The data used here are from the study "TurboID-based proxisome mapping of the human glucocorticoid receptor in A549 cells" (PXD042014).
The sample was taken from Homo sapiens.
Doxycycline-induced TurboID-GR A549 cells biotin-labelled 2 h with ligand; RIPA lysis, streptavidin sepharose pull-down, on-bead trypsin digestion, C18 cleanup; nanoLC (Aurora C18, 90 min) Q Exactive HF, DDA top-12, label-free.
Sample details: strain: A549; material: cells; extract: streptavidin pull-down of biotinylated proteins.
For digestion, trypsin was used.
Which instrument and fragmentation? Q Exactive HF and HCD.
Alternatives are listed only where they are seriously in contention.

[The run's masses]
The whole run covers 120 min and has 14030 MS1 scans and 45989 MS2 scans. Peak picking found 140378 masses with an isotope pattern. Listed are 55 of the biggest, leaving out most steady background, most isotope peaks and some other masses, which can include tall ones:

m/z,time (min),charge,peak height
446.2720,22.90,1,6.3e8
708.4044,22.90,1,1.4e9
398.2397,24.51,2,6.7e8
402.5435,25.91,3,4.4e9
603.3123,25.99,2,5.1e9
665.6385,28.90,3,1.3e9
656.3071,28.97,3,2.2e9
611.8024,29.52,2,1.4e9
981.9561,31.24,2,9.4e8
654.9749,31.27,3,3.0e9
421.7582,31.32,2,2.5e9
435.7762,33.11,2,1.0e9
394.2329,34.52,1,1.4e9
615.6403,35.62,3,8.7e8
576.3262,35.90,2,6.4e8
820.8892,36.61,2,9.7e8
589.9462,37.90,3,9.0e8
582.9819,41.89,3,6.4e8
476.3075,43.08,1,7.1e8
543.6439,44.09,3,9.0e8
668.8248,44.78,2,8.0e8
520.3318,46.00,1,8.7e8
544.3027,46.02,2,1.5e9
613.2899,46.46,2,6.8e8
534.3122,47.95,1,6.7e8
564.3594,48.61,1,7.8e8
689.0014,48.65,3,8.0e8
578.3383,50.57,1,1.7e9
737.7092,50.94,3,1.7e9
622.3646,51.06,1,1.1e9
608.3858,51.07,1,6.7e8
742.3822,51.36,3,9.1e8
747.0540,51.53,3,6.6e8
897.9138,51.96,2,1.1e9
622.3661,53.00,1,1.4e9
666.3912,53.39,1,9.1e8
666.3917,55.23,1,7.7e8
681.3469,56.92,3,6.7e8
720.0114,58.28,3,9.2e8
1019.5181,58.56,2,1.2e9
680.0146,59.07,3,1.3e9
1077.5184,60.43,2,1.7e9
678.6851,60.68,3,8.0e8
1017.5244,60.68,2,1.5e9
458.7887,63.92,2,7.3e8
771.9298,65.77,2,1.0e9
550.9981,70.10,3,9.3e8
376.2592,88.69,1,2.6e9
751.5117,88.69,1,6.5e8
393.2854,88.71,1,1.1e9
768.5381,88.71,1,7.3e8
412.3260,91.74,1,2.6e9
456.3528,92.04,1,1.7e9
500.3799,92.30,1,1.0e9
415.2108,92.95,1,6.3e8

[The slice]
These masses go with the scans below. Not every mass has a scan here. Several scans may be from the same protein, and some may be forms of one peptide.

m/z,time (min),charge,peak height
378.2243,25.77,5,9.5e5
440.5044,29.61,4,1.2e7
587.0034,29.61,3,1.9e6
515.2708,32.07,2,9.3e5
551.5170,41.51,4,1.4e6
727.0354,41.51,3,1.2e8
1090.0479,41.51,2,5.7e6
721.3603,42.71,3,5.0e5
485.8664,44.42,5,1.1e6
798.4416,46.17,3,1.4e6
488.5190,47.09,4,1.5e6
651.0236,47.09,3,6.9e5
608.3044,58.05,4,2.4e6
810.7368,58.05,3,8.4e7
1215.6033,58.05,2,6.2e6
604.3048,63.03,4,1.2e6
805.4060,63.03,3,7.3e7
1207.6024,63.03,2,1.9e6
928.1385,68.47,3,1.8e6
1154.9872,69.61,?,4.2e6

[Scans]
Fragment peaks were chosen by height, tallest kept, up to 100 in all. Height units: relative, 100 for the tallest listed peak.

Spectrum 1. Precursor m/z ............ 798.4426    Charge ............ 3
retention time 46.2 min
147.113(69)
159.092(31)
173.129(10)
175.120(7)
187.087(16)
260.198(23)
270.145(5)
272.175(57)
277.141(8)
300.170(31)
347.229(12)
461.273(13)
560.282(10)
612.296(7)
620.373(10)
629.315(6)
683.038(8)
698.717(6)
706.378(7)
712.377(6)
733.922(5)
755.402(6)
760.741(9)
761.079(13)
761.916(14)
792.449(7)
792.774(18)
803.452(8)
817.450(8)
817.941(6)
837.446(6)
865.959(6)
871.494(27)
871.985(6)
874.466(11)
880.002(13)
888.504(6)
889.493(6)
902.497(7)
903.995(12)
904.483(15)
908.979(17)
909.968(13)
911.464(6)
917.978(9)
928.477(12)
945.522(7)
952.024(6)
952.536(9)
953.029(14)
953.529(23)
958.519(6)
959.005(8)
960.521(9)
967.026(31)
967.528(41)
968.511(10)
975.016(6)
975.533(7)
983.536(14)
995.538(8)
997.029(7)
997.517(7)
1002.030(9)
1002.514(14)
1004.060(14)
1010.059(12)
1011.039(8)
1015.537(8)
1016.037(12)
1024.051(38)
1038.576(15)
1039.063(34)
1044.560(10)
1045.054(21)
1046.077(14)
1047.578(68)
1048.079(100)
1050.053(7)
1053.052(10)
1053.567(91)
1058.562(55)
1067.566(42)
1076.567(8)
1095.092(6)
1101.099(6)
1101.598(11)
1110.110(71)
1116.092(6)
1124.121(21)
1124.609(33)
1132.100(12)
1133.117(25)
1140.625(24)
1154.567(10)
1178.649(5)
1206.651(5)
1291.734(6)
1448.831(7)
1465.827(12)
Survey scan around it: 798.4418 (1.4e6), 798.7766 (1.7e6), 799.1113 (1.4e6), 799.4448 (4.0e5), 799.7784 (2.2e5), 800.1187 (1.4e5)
Peptide: LWSTFHRPELVRPALENSLK
Confidence: near certain
Protein: Aldo-keto reductase family 1 member C3 (AKR1C3, P42330)
Identified fragments: 147.11 = y1, 159.09 = immonium W, 260.20 = y2, 272.18 = a2, 300.17 = b2, 347.23 = y3, 461.27 = y4, 612.30 = PALENS internal, 620.37 = y11++, 698.72 = y18+++, 761.92 = b12++, 792.45 = parent-H2O+++, 792.77 = parent-NH3+++, 837.45 = b14-NH3++, 871.49 = y8, 880.00 = y15++, 902.50 = b15++, 911.46 = b7-NH3, 928.48 = b7, 953.53 = y16++, 958.52 = b16-NH3++, 967.03 = b16++, 967.53 = b16++ isotope, 995.54 = y17-NH3++, 1004.06 = y17++, 1015.54 = b17-NH3++, 1016.04 = b17-NH3++ isotope, 1024.05 = b17++, 1038.58 = y18-H2O++, 1039.06 = y18-NH3++, 1047.58 = y18++, 1048.08 = y18++ isotope, 1058.56 = b18-H2O++, 1067.57 = b18++, 1124.12 = b19++, 1132.10 = y19-NH3++, 1140.63 = y19++, 1154.57 = b9, 1448.83 = y13-NH3, 1465.83 = y13

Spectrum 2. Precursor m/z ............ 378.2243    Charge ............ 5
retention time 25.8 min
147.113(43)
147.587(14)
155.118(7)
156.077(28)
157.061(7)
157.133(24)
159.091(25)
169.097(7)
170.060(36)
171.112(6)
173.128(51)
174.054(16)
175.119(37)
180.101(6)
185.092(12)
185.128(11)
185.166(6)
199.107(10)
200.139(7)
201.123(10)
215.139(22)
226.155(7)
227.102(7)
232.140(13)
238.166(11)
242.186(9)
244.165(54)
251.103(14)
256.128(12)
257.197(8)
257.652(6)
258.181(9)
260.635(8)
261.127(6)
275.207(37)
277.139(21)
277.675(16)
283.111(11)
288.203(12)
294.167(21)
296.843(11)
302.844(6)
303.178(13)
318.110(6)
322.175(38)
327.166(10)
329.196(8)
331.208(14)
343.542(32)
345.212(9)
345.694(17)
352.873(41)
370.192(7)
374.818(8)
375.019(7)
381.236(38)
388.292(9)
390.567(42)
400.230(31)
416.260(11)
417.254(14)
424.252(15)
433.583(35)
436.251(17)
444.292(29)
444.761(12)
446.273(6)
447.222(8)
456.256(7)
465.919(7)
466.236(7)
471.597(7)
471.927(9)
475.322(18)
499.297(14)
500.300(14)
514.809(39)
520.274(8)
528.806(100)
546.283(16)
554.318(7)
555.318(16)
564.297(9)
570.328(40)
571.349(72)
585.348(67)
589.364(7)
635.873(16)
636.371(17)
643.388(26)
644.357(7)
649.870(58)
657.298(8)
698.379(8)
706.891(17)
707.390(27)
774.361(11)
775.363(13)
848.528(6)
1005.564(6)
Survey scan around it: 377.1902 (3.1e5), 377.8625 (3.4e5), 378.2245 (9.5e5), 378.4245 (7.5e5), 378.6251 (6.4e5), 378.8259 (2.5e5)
Peptide: HRPELVRPALENSLKK
Confidence: near certain
Protein: Aldo-keto reductase family 1 member C3 (AKR1C3, P42330)
Identified fragments: 147.11 = y1, 147.59 = b2++, 238.17 = y4++, 257.20 = y2-H2O, 258.18 = y2-NH3, 260.64 = b4++, 275.21 = y2, 277.14 = b2-NH3, 294.17 = b2, 296.84 = b7+++, 329.20 = b8+++, 352.87 = b9+++, 374.82 = parent-NH3^5, 375.02 = parent-NH3^5 isotope, 388.29 = y3, 390.57 = b10+++, 433.58 = b11+++, 436.25 = b7-NH3++, 444.76 = b7++, 471.60 = b12+++, 471.93 = b12+++ isotope, 475.32 = y4, 500.30 = y9++, 528.81 = b9++, 585.35 = b10++, 589.36 = y5, 649.87 = b11++, 698.38 = b12-NH3++, 706.89 = b12++, 707.39 = b12++ isotope

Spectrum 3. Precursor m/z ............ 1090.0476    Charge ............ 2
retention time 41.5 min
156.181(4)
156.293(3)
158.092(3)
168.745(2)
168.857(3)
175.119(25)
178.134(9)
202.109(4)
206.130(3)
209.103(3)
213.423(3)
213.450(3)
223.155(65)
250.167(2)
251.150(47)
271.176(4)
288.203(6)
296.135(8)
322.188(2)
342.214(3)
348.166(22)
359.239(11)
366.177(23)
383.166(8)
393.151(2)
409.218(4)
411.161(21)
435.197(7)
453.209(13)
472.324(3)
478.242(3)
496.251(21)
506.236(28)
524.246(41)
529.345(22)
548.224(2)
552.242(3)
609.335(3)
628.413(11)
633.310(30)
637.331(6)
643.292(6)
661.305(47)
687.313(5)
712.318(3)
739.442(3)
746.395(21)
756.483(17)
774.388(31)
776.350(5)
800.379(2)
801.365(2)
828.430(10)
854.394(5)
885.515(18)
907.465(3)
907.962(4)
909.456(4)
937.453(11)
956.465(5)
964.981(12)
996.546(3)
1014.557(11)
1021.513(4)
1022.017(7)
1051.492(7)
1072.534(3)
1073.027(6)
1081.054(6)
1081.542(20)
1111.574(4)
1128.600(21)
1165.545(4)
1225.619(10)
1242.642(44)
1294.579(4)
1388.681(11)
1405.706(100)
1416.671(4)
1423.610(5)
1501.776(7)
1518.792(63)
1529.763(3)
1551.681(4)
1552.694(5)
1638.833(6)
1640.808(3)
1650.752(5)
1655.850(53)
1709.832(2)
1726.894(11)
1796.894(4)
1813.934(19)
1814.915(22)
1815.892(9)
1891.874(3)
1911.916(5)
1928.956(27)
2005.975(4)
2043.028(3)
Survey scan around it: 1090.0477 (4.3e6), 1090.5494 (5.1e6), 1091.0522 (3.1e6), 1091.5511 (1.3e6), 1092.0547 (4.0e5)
Peptide: HIDSAHLYNNEEQVGLAIR
Confidence: near certain
Protein: Aldo-keto reductase family 1 member C3 (AKR1C3, P42330) (or a close relative)
Identified fragments: 158.09 = y1-NH3, 175.12 = y1, 209.10 = AH internal, 223.16 = a2, 251.15 = b2, 271.18 = y2-NH3, 288.20 = y2, 296.14 = SAH internal, 322.19 = AHL internal, 342.21 = y3-NH3, 348.17 = b3-H2O, 359.24 = y3, 366.18 = b3, 409.22 = SAHL internal, 411.16 = DSAH internal, 435.20 = b4-H2O, 453.21 = b4, 472.32 = y4, 496.25 = a5, 506.24 = b5-H2O, 524.25 = b5, 529.35 = y5, 628.41 = y6, 633.31 = a6, 643.29 = b6-H2O, 661.31 = b6, 712.32 = b12++, 739.44 = y7-NH3, 746.40 = a7, 774.39 = b7, 776.35 = b13++, 828.43 = y14++, 854.39 = b15++, 885.52 = y8, 907.47 = y16++, 907.96 = y16++ isotope, 909.46 = a8, 937.45 = b8, 956.47 = y17-NH3++, 964.98 = y17++, 996.55 = y9-H2O, 1014.56 = y9, 1021.51 = y18++, 1022.02 = y18++ isotope, 1051.49 = b9, 1081.54 = parent-NH3++, 1111.57 = y10-NH3, 1128.60 = y10, 1165.55 = b10, 1225.62 = y11-NH3, 1242.64 = y11, 1294.58 = b11, 1388.68 = y12-NH3, 1405.71 = y12, 1423.61 = b12, 1501.78 = y13-NH3, 1518.79 = y13, 1551.68 = b13, 1552.69 = b13 isotope, 1638.83 = y14-NH3, 1650.75 = b14, 1655.85 = y14, 1726.89 = y15, 1796.89 = y16-NH3, 1813.93 = y16, 1911.92 = y17-NH3, 1928.96 = y17

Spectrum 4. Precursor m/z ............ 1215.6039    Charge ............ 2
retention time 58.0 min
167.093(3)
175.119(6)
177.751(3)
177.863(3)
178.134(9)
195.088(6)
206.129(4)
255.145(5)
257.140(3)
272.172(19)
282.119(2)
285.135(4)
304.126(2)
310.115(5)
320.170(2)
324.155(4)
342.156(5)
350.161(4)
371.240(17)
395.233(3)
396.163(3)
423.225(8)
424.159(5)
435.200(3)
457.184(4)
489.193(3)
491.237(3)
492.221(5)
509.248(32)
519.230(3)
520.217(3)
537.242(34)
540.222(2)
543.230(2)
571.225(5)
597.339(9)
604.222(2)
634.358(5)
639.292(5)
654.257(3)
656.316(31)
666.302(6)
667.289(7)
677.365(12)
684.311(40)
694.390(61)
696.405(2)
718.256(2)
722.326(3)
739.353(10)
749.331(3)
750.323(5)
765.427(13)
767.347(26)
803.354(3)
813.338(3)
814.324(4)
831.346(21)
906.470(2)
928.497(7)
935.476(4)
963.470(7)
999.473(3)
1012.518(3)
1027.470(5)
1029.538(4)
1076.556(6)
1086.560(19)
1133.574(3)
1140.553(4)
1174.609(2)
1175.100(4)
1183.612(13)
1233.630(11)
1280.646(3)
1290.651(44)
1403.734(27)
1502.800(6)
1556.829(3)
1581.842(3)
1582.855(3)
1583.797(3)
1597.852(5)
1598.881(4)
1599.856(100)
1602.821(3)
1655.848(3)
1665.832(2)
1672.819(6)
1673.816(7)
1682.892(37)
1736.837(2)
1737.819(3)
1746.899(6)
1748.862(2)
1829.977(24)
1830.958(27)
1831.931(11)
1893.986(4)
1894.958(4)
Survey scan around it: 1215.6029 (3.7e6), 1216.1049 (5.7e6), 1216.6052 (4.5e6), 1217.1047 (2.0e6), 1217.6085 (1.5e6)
Peptide: LNDGHFM[+15.9949]PVLGFGTYAPPEVPR
Confidence: near certain
Protein: Aldo-keto reductase family 1 member C3 (AKR1C3, P42330) (or a close relative)
Identified fragments: 167.09 = GH-CO internal, 175.12 = y1, 195.09 = GH internal, 255.15 = y2-NH3, 257.14 = HF-CO internal, 272.17 = y2, 285.14 = HF internal, 310.12 = DGH internal, 324.16 = PPE internal, 342.16 = GHF internal, 371.24 = y3, 423.23 = PPEV internal, 424.16 = NDGH internal, 457.18 = DGHF internal, 489.19 = GHFM[+15.9949] internal, 491.24 = FM[+15.9949]PV internal, 509.25 = a5, 519.23 = b5-H2O, 520.22 = b5-NH3, 537.24 = b5, 597.34 = y5, 656.32 = a6, 666.30 = b6-H2O, 667.29 = b6-NH3, 677.37 = y6-NH3, 684.31 = b6, 694.39 = y6, 765.43 = y7, 767.35 = b7-CH4SO, 803.35 = a7, 813.34 = b7-H2O, 814.32 = b7-NH3, 831.35 = b7, 928.50 = y8, 963.47 = b9-CH4SO, 999.47 = a9, 1012.52 = y9-NH3, 1027.47 = b9, 1029.54 = y9, 1076.56 = b10-CH4SO, 1086.56 = y10, 1133.57 = b11-CH4SO, 1140.55 = b10, 1233.63 = y11, 1280.65 = b12-CH4SO, 1290.65 = y12, 1403.73 = y13, 1502.80 = y14, 1581.84 = y15-H2O, 1582.86 = y15-H2O isotope, 1599.86 = y15, 1672.82 = b16-CH4SO, 1673.82 = b16-CH4SO isotope, 1682.89 = y16-CH4SO, 1746.90 = y16

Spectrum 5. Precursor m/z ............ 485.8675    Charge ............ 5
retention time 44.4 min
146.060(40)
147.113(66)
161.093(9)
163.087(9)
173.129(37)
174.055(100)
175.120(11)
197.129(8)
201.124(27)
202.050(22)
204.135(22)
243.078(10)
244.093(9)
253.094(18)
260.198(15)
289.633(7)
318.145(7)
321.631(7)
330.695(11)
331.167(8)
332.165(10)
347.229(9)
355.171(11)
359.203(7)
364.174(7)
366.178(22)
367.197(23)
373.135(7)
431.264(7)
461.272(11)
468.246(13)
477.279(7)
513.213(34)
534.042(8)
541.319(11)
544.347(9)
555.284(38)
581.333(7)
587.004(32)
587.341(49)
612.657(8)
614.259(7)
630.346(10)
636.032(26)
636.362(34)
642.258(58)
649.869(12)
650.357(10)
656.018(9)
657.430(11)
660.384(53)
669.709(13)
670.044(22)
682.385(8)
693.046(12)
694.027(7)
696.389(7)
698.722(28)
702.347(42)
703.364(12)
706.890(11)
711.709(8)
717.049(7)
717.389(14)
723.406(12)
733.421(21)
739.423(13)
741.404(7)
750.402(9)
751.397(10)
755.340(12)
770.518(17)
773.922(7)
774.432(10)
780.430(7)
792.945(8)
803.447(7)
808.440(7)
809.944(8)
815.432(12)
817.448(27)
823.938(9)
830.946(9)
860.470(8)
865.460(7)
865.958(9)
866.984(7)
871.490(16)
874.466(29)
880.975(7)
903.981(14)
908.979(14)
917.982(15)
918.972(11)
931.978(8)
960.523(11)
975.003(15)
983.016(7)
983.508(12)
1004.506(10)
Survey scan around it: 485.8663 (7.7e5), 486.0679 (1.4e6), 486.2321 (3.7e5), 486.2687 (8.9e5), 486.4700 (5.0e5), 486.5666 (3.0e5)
Against scan 1, the neutral mass is about 32.00 Da heavier. The peaks in common include scan 1's y1, y2, y3, y4, y8 and y18+++. Shifted by that mass, divided by the ion's charge: that scan's b2 to 332.17, b16++ to 983.02.
Peptide: LW[+31.9898]STFHRPELVRPALENSLK
Confidence: very likely
Protein: Aldo-keto reductase family 1 member C3 (AKR1C3, P42330)
Identified fragments: 147.11 = y1, 260.20 = y2, 332.17 = b2, 347.23 = y3, 461.27 = y4, 541.32 = y14+++, 587.00 = y15+++, 587.34 = y15+++ isotope, 636.03 = y16+++, 636.36 = y16+++ isotope, 669.71 = y17+++, 670.04 = y17+++ isotope, 698.72 = y18+++, 733.42 = y13++, 774.43 = y7, 871.49 = y8, 983.02 = b16++

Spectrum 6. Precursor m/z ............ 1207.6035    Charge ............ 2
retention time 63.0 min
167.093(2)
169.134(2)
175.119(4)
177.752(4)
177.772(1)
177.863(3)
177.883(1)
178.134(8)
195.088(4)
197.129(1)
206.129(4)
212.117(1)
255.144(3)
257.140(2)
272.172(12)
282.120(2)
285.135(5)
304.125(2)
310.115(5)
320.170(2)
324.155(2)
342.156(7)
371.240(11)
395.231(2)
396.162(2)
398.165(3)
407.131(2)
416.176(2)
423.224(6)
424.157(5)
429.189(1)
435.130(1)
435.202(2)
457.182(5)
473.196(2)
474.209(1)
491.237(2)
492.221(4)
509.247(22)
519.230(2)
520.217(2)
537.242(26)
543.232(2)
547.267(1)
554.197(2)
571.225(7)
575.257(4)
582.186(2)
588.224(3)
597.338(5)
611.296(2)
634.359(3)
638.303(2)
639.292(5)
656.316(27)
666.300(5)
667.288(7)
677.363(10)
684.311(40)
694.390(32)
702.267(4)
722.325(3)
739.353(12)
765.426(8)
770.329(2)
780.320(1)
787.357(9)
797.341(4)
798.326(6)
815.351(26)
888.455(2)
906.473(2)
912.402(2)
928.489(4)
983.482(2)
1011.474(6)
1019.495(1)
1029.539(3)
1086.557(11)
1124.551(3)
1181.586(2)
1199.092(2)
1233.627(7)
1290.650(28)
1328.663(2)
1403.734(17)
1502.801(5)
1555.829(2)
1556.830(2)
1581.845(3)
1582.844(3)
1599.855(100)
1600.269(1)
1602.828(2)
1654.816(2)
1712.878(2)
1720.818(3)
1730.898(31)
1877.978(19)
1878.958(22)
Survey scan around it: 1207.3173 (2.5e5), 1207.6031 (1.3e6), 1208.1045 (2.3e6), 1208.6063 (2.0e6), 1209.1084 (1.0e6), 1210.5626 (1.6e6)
Compared with scan 4, the neutral mass is about 16.00 Da lighter. Recurring here: that scan's y8, y9, y10, y11, y12, y13, y14 and y15. Moved by the same mass: that scan's b7 to 815.35, b9 to 1011.47, b10 to 1124.55, y16 to 1730.90.
Peptide: LNDGHFMPVLGFGTYAPPEVPR
Confidence: near certain
Protein: Aldo-keto reductase family 1 member C3 (AKR1C3, P42330) (or a close relative)
Identified fragments: 167.09 = GH-CO internal, 169.13 = PV-CO internal, 175.12 = y1, 195.09 = GH internal, 197.13 = PV internal, 255.14 = y2-NH3, 257.14 = HF-CO internal, 272.17 = y2, 285.14 = HF internal, 310.12 = DGH internal, 324.16 = PPE internal, 342.16 = GHF internal, 371.24 = y3, 416.18 = HFM internal, 423.22 = PPEV internal, 424.16 = NDGH internal, 457.18 = DGHF internal, 473.20 = GHFM internal, 509.25 = a5, 519.23 = b5-H2O, 520.22 = b5-NH3, 537.24 = b5, 597.34 = y5, 656.32 = b12-NH3++, 666.30 = b6-H2O, 667.29 = b6-NH3, 677.36 = y6-NH3, 684.31 = b6, 694.39 = y6, 765.43 = y7, 787.36 = a7, 797.34 = b7-H2O, 798.33 = b7-NH3, 815.35 = b7, 912.40 = b8, 928.49 = y8, 983.48 = a9, 1011.47 = b9, 1029.54 = y9, 1086.56 = y10, 1124.55 = b10, 1181.59 = b11, 1199.09 = parent-NH3++, 1233.63 = y11, 1290.65 = y12, 1403.73 = y13, 1502.80 = y14, 1581.85 = y15-H2O, 1582.84 = y15-H2O isotope, 1599.86 = y15, 1712.88 = y16-H2O, 1720.82 = b16, 1730.90 = y16, 1877.98 = y17

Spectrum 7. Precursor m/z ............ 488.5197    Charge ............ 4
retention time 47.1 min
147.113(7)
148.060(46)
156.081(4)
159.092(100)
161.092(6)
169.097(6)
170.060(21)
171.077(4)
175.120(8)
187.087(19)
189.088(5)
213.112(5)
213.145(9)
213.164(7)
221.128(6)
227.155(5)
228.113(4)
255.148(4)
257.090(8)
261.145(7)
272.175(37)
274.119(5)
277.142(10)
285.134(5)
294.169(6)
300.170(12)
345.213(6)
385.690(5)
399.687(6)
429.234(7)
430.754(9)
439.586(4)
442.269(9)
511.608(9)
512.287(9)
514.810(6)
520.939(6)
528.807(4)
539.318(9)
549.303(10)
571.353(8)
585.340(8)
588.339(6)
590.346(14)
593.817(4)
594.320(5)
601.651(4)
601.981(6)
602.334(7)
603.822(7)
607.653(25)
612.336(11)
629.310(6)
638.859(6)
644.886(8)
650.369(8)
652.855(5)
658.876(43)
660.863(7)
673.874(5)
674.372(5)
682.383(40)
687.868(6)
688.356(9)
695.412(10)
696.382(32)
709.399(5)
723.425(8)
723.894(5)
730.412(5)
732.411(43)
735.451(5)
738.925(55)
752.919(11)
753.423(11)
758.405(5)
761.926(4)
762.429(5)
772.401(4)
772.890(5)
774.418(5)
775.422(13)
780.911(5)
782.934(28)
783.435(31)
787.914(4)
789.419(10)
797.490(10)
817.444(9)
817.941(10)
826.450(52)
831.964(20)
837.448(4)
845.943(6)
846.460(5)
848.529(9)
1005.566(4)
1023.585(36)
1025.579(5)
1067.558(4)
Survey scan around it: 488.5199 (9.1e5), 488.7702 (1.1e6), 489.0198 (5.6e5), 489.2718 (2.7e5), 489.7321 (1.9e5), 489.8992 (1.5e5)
Compared with scan 1, this peptide measures about 442.26 Da lighter. The peaks in common include that scan's b2 and b12++. Moved by the same mass, divided by the ion's charge: that scan's y8 to 429.23 (y4 here), y13 to 1023.59 (y9 here), y15++ to 658.88 (y11++ here), y16++ to 732.41 (y12++ here), y17++ to 782.93 (y13++ here).
Peptide: LWSTFHRPELVRPALE
Confidence: near certain
Protein: Aldo-keto reductase family 1 member C3 (AKR1C3, P42330)
Identified fragments: 148.06 = y1, 159.09 = immonium W, 161.09 = ST-CO internal, 169.10 = PA internal, 171.08 = ST-H2O internal, 189.09 = ST internal, 261.15 = y2, 272.18 = a2, 274.12 = WS internal, 285.13 = FH internal, 294.17 = HR internal, 300.17 = b2, 429.23 = y4, 439.59 = y11+++, 585.34 = y5, 590.35 = y10++, 650.37 = y11-NH3++, 658.88 = y11++, 723.89 = y12-NH3++, 732.41 = y12++, 752.92 = b12-H2O++, 753.42 = b12-H2O++ isotope, 761.93 = b12++, 762.43 = b12++ isotope, 774.42 = y13-NH3++, 782.93 = y13++, 783.44 = y13++ isotope, 797.49 = y7, 817.44 = y14-H2O++, 817.94 = y14-NH3++, 826.45 = y14++, 837.45 = b14-NH3++, 1005.57 = y9-H2O, 1023.59 = y9

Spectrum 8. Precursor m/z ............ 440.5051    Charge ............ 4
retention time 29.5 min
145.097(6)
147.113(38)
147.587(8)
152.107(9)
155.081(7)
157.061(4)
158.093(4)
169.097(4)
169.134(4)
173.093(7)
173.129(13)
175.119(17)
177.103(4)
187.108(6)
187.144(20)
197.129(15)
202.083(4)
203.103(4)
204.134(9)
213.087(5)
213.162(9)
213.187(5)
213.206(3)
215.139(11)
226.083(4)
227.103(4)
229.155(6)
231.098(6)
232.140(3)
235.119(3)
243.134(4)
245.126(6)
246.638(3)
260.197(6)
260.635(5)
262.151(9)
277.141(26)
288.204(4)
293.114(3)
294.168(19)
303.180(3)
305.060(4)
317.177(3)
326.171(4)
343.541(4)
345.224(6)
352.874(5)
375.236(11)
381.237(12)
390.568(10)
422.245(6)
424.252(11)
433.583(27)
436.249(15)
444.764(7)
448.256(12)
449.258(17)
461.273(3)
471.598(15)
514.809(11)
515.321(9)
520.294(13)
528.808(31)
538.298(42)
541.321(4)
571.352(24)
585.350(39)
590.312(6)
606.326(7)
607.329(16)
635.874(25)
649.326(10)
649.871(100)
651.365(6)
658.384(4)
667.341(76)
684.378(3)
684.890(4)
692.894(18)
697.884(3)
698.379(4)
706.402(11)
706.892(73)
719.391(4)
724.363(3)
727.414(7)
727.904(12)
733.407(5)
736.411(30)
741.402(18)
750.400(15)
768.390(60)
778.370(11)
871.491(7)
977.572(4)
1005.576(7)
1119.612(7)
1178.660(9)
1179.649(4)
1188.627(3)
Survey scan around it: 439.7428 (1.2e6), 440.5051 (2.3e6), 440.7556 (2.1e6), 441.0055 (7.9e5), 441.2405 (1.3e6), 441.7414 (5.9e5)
Compared with scan 2, this peptide measures about 128.09 Da lighter. Recurring here: scan 2's b9+++, b10++, b10+++, b11++, b11+++, b12++, b12+++ and y1. Shifted by that mass, divided by the ion's charge: that scan's y3 to 260.20 (y2 here), y5 to 461.27 (y4 here), y9++ to 436.25 (y8++ here).
Peptide: HRPELVRPALENSLK
Confidence: near certain
Protein: Aldo-keto reductase family 1 member C3 (AKR1C3, P42330)
Identified fragments: 147.11 = y1, 147.59 = b2++, 169.10 = PA internal, 187.11 = b3-H2O++, 202.08 = NS internal, 215.14 = EL-CO internal, 227.10 = PE internal, 243.13 = EL internal, 260.20 = y2, 260.64 = b4++, 277.14 = b2-NH3, 294.17 = b2, 317.18 = b5++, 352.87 = b9+++, 390.57 = b10+++, 433.58 = b11+++, 436.25 = y8++, 444.76 = b7++, 461.27 = y4, 471.60 = b12+++, 520.29 = b9-NH3++, 528.81 = b9++, 538.30 = b14+++, 541.32 = y14+++, 585.35 = b10++, 590.31 = y5, 649.87 = b11++, 684.89 = y12++, 697.88 = b12-H2O++, 698.38 = b12-NH3++, 706.89 = b12++, 741.40 = b13-H2O++, 871.49 = y8

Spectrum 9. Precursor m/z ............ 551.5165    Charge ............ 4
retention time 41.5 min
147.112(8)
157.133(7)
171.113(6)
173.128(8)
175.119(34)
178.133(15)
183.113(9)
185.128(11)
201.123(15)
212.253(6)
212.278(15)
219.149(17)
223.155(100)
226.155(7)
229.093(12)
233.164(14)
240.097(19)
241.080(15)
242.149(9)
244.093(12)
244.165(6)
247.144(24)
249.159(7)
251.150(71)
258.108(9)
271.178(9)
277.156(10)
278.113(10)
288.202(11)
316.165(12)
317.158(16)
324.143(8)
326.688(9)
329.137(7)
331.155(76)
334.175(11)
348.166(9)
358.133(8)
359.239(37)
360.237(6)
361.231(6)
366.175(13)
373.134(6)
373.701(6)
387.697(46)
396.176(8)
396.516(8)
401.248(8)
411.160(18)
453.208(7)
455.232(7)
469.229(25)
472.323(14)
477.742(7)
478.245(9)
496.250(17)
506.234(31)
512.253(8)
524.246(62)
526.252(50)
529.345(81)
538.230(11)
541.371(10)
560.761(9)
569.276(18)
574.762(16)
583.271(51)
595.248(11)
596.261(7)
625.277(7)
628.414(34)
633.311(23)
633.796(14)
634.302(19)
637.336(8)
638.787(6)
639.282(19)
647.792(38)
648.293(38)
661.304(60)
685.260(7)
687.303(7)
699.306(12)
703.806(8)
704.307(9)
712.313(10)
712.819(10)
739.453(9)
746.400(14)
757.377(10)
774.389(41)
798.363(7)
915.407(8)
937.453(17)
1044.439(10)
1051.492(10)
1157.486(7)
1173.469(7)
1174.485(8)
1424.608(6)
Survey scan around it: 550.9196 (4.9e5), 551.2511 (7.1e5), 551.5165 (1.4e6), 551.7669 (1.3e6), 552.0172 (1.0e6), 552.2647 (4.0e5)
Compared with scan 3, this peptide measures about 23.96 Da heavier. The peaks in common include scan 3's b8, b9, y1, y2, y3, y4, y5 and y6.
Peptide: HIDSAHLYNNEEQVGLAIR with an aluminium ion in place of three protons (+23.958 Da); the site is not settled
Confidence: very likely
Protein: Aldo-keto reductase family 1 member C3 (AKR1C3, P42330) (or a close relative)
Identified fragments: 157.13 = LA-CO internal, 171.11 = GL internal, 175.12 = y1, 185.13 = LA internal, 223.16 = a2, 229.09 = NN internal, 242.15 = GLA internal, 244.09 = NE internal, 249.16 = LY-CO internal, 251.15 = b2, 271.18 = y2-NH3, 277.16 = LY internal, 278.11 = YN internal, 288.20 = y2, 331.16 = b6++, 348.17 = b3-H2O, 358.13 = NNE internal, 359.24 = y3, 366.18 = b3, 387.70 = b7++, 411.16 = DSAH internal, 453.21 = b4, 469.23 = b8++, 472.32 = y4, 496.25 = a5, 506.23 = b5-H2O, 524.25 = b5, 526.25 = b9++, 529.35 = y5, 574.76 = b10-NH3++, 583.27 = b10++, 628.41 = y6, 633.31 = a6, 638.79 = b11-H2O++, 639.28 = b17+++, 647.79 = b11++, 648.29 = b11++ isotope, 661.30 = b6, 774.39 = b7, 937.45 = b8, 1051.49 = b9

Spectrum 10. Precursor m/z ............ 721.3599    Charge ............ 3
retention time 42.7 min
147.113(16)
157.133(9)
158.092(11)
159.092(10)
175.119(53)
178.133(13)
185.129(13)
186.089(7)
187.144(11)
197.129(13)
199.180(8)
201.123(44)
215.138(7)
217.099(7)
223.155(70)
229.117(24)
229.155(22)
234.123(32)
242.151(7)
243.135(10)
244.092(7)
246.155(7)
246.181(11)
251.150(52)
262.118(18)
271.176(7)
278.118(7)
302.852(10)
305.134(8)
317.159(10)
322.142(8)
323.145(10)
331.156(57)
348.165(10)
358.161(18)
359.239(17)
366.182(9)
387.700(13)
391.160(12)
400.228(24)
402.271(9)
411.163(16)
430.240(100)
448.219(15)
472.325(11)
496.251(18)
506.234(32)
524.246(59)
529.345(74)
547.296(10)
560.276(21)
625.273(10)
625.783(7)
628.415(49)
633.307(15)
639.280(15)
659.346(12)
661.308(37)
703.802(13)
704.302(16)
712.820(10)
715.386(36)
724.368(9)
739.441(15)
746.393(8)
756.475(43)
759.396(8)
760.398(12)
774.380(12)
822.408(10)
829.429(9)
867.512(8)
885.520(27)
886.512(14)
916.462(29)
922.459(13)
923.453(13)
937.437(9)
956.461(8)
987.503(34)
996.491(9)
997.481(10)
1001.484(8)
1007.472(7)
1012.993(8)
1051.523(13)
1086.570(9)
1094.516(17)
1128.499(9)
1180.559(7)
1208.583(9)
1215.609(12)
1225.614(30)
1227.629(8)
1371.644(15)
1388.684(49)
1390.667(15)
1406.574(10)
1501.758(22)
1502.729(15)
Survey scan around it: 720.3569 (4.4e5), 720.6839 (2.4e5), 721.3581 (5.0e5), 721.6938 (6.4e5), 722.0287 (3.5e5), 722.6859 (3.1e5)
Peptide: HIDSAHLYNN[-17.0265]EEQVGLAIR
Confidence: long shot
Alternative assignments: HIDSAHLYN[-17.0265]NEEQVGLAIR, long shot
The peaks do not settle the modification site.
Protein: Aldo-keto reductase family 1 member C3 (AKR1C3, P42330) (or a close relative), if the peptide is right
Identified fragments (best match): 157.13 = LA-CO internal, 158.09 = y1-NH3, 175.12 = y1, 185.13 = LA internal, 201.12 = ID-CO internal, 223.16 = a2, 229.12 = ID internal, 242.15 = GLA internal, 251.15 = b2, 271.18 = y2-NH3, 331.16 = b6++, 348.17 = b3-H2O, 359.24 = y3, 366.18 = b3, 387.70 = b7++, 411.16 = DSAH internal, 472.33 = y4, 496.25 = a5, 506.23 = b5-H2O, 524.25 = b5, 529.35 = y5, 547.30 = y10-H2O++, 628.42 = y6, 633.31 = a6, 639.28 = b11++, 661.31 = b6, 703.80 = b12++, 704.30 = b12++ isotope, 739.44 = y7-NH3, 746.39 = a7, 756.48 = y7, 774.38 = b7, 867.51 = y8-H2O, 885.52 = y8, 937.44 = b8, 956.46 = y17++, 1012.99 = y18++, 1208.58 = y11-NH3, 1225.61 = y11, 1371.64 = y12-NH3, 1388.68 = y12, 1406.57 = b12, 1501.76 = y13

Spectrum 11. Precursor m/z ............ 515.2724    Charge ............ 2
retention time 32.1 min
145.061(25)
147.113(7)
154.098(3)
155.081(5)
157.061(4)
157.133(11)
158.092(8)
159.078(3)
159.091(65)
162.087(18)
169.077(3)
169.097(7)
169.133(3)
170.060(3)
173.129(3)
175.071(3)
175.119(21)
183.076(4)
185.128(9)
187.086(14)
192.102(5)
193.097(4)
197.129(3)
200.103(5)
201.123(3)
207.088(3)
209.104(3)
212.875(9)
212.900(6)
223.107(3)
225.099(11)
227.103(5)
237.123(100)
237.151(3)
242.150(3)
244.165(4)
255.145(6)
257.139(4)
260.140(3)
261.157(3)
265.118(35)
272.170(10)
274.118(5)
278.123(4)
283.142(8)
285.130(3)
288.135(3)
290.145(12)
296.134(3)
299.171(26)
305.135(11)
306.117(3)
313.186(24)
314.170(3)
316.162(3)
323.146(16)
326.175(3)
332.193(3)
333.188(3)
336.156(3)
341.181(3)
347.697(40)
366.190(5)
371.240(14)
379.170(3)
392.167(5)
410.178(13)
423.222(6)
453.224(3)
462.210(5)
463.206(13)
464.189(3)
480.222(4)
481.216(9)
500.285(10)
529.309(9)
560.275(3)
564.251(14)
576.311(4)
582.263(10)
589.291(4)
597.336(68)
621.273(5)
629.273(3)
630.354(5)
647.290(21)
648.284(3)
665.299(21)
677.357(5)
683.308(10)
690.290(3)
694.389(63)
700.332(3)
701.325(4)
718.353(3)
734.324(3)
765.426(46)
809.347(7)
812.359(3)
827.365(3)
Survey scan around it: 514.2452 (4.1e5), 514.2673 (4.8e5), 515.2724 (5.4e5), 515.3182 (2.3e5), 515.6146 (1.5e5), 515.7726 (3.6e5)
Relative to scan 6, this peptide measures about 1384.66 Da lighter. Recurring here: scan 6's y1, y2, y3, y5, y6 and y7. Moved by the same mass: scan 6's b16 to 336.16 (b3 here).
Peptide: TYAPPEVPR
Confidence: near certain
Protein: Aldo-keto reductase family 1 member C3 (AKR1C3, P42330) (or a close relative)
Identified fragments: 158.09 = y1-NH3, 169.10 = AP internal, 169.13 = VP-CO internal, 175.12 = y1, 197.13 = VP internal, 227.10 = PE internal, 237.12 = a2, 255.15 = y2-NH3, 265.12 = b2, 272.17 = y2, 299.17 = y5++, 336.16 = b3, 347.70 = y6++, 371.24 = y3, 423.22 = PPEV internal, 500.29 = y4, 597.34 = y5, 677.36 = y6-NH3, 694.39 = y6, 765.43 = y7

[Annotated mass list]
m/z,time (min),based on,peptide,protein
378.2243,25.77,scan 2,HRPELVRPALENSLKK,AKR1C3
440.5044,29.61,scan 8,HRPELVRPALENSLK,AKR1C3
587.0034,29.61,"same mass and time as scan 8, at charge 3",HRPELVRPALENSLK,AKR1C3
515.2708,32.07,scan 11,TYAPPEVPR,AKR1C3 (or a close relative)
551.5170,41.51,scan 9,HIDSAHLYNNEEQVGLAIR with an aluminium ion in place of three protons (+23.958 Da) (unlocalised),AKR1C3 (or a close relative)
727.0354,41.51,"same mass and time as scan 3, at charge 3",HIDSAHLYNNEEQVGLAIR,AKR1C3 (or a close relative)
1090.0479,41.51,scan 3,HIDSAHLYNNEEQVGLAIR,AKR1C3 (or a close relative)
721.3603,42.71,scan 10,HIDSAHLYNN[-17.0265]EEQVGLAIR (only a guess),"AKR1C3 (or a close relative), if the peptide is right"
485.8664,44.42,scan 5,LW[+31.9898]STFHRPELVRPALENSLK,AKR1C3
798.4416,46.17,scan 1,LWSTFHRPELVRPALENSLK,AKR1C3
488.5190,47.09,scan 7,LWSTFHRPELVRPALE,AKR1C3
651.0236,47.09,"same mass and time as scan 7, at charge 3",LWSTFHRPELVRPALE,AKR1C3
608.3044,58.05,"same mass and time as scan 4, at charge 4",LNDGHFM[+15.9949]PVLGFGTYAPPEVPR,AKR1C3 (or a close relative)
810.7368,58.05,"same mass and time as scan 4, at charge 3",LNDGHFM[+15.9949]PVLGFGTYAPPEVPR,AKR1C3 (or a close relative)
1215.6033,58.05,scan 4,LNDGHFM[+15.9949]PVLGFGTYAPPEVPR,AKR1C3 (or a close relative)
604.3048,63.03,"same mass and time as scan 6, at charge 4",LNDGHFMPVLGFGTYAPPEVPR,AKR1C3 (or a close relative)
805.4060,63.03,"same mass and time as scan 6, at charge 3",LNDGHFMPVLGFGTYAPPEVPR,AKR1C3 (or a close relative)
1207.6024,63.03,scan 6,LNDGHFMPVLGFGTYAPPEVPR,AKR1C3 (or a close relative)
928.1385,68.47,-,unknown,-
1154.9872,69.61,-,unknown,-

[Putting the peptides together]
- Scans 1, 2, 3, 4, 5, 6, 7, 8, 9 and 11: 7 peptides of Aldo-keto reductase family 1 member C3 (AKR1C3, P42330). These scans cover residues 10-31, 48-66 and 85-105 of its 323 residues. 3 of the peptides could also come from a close relative. Scan 10 may belong here too.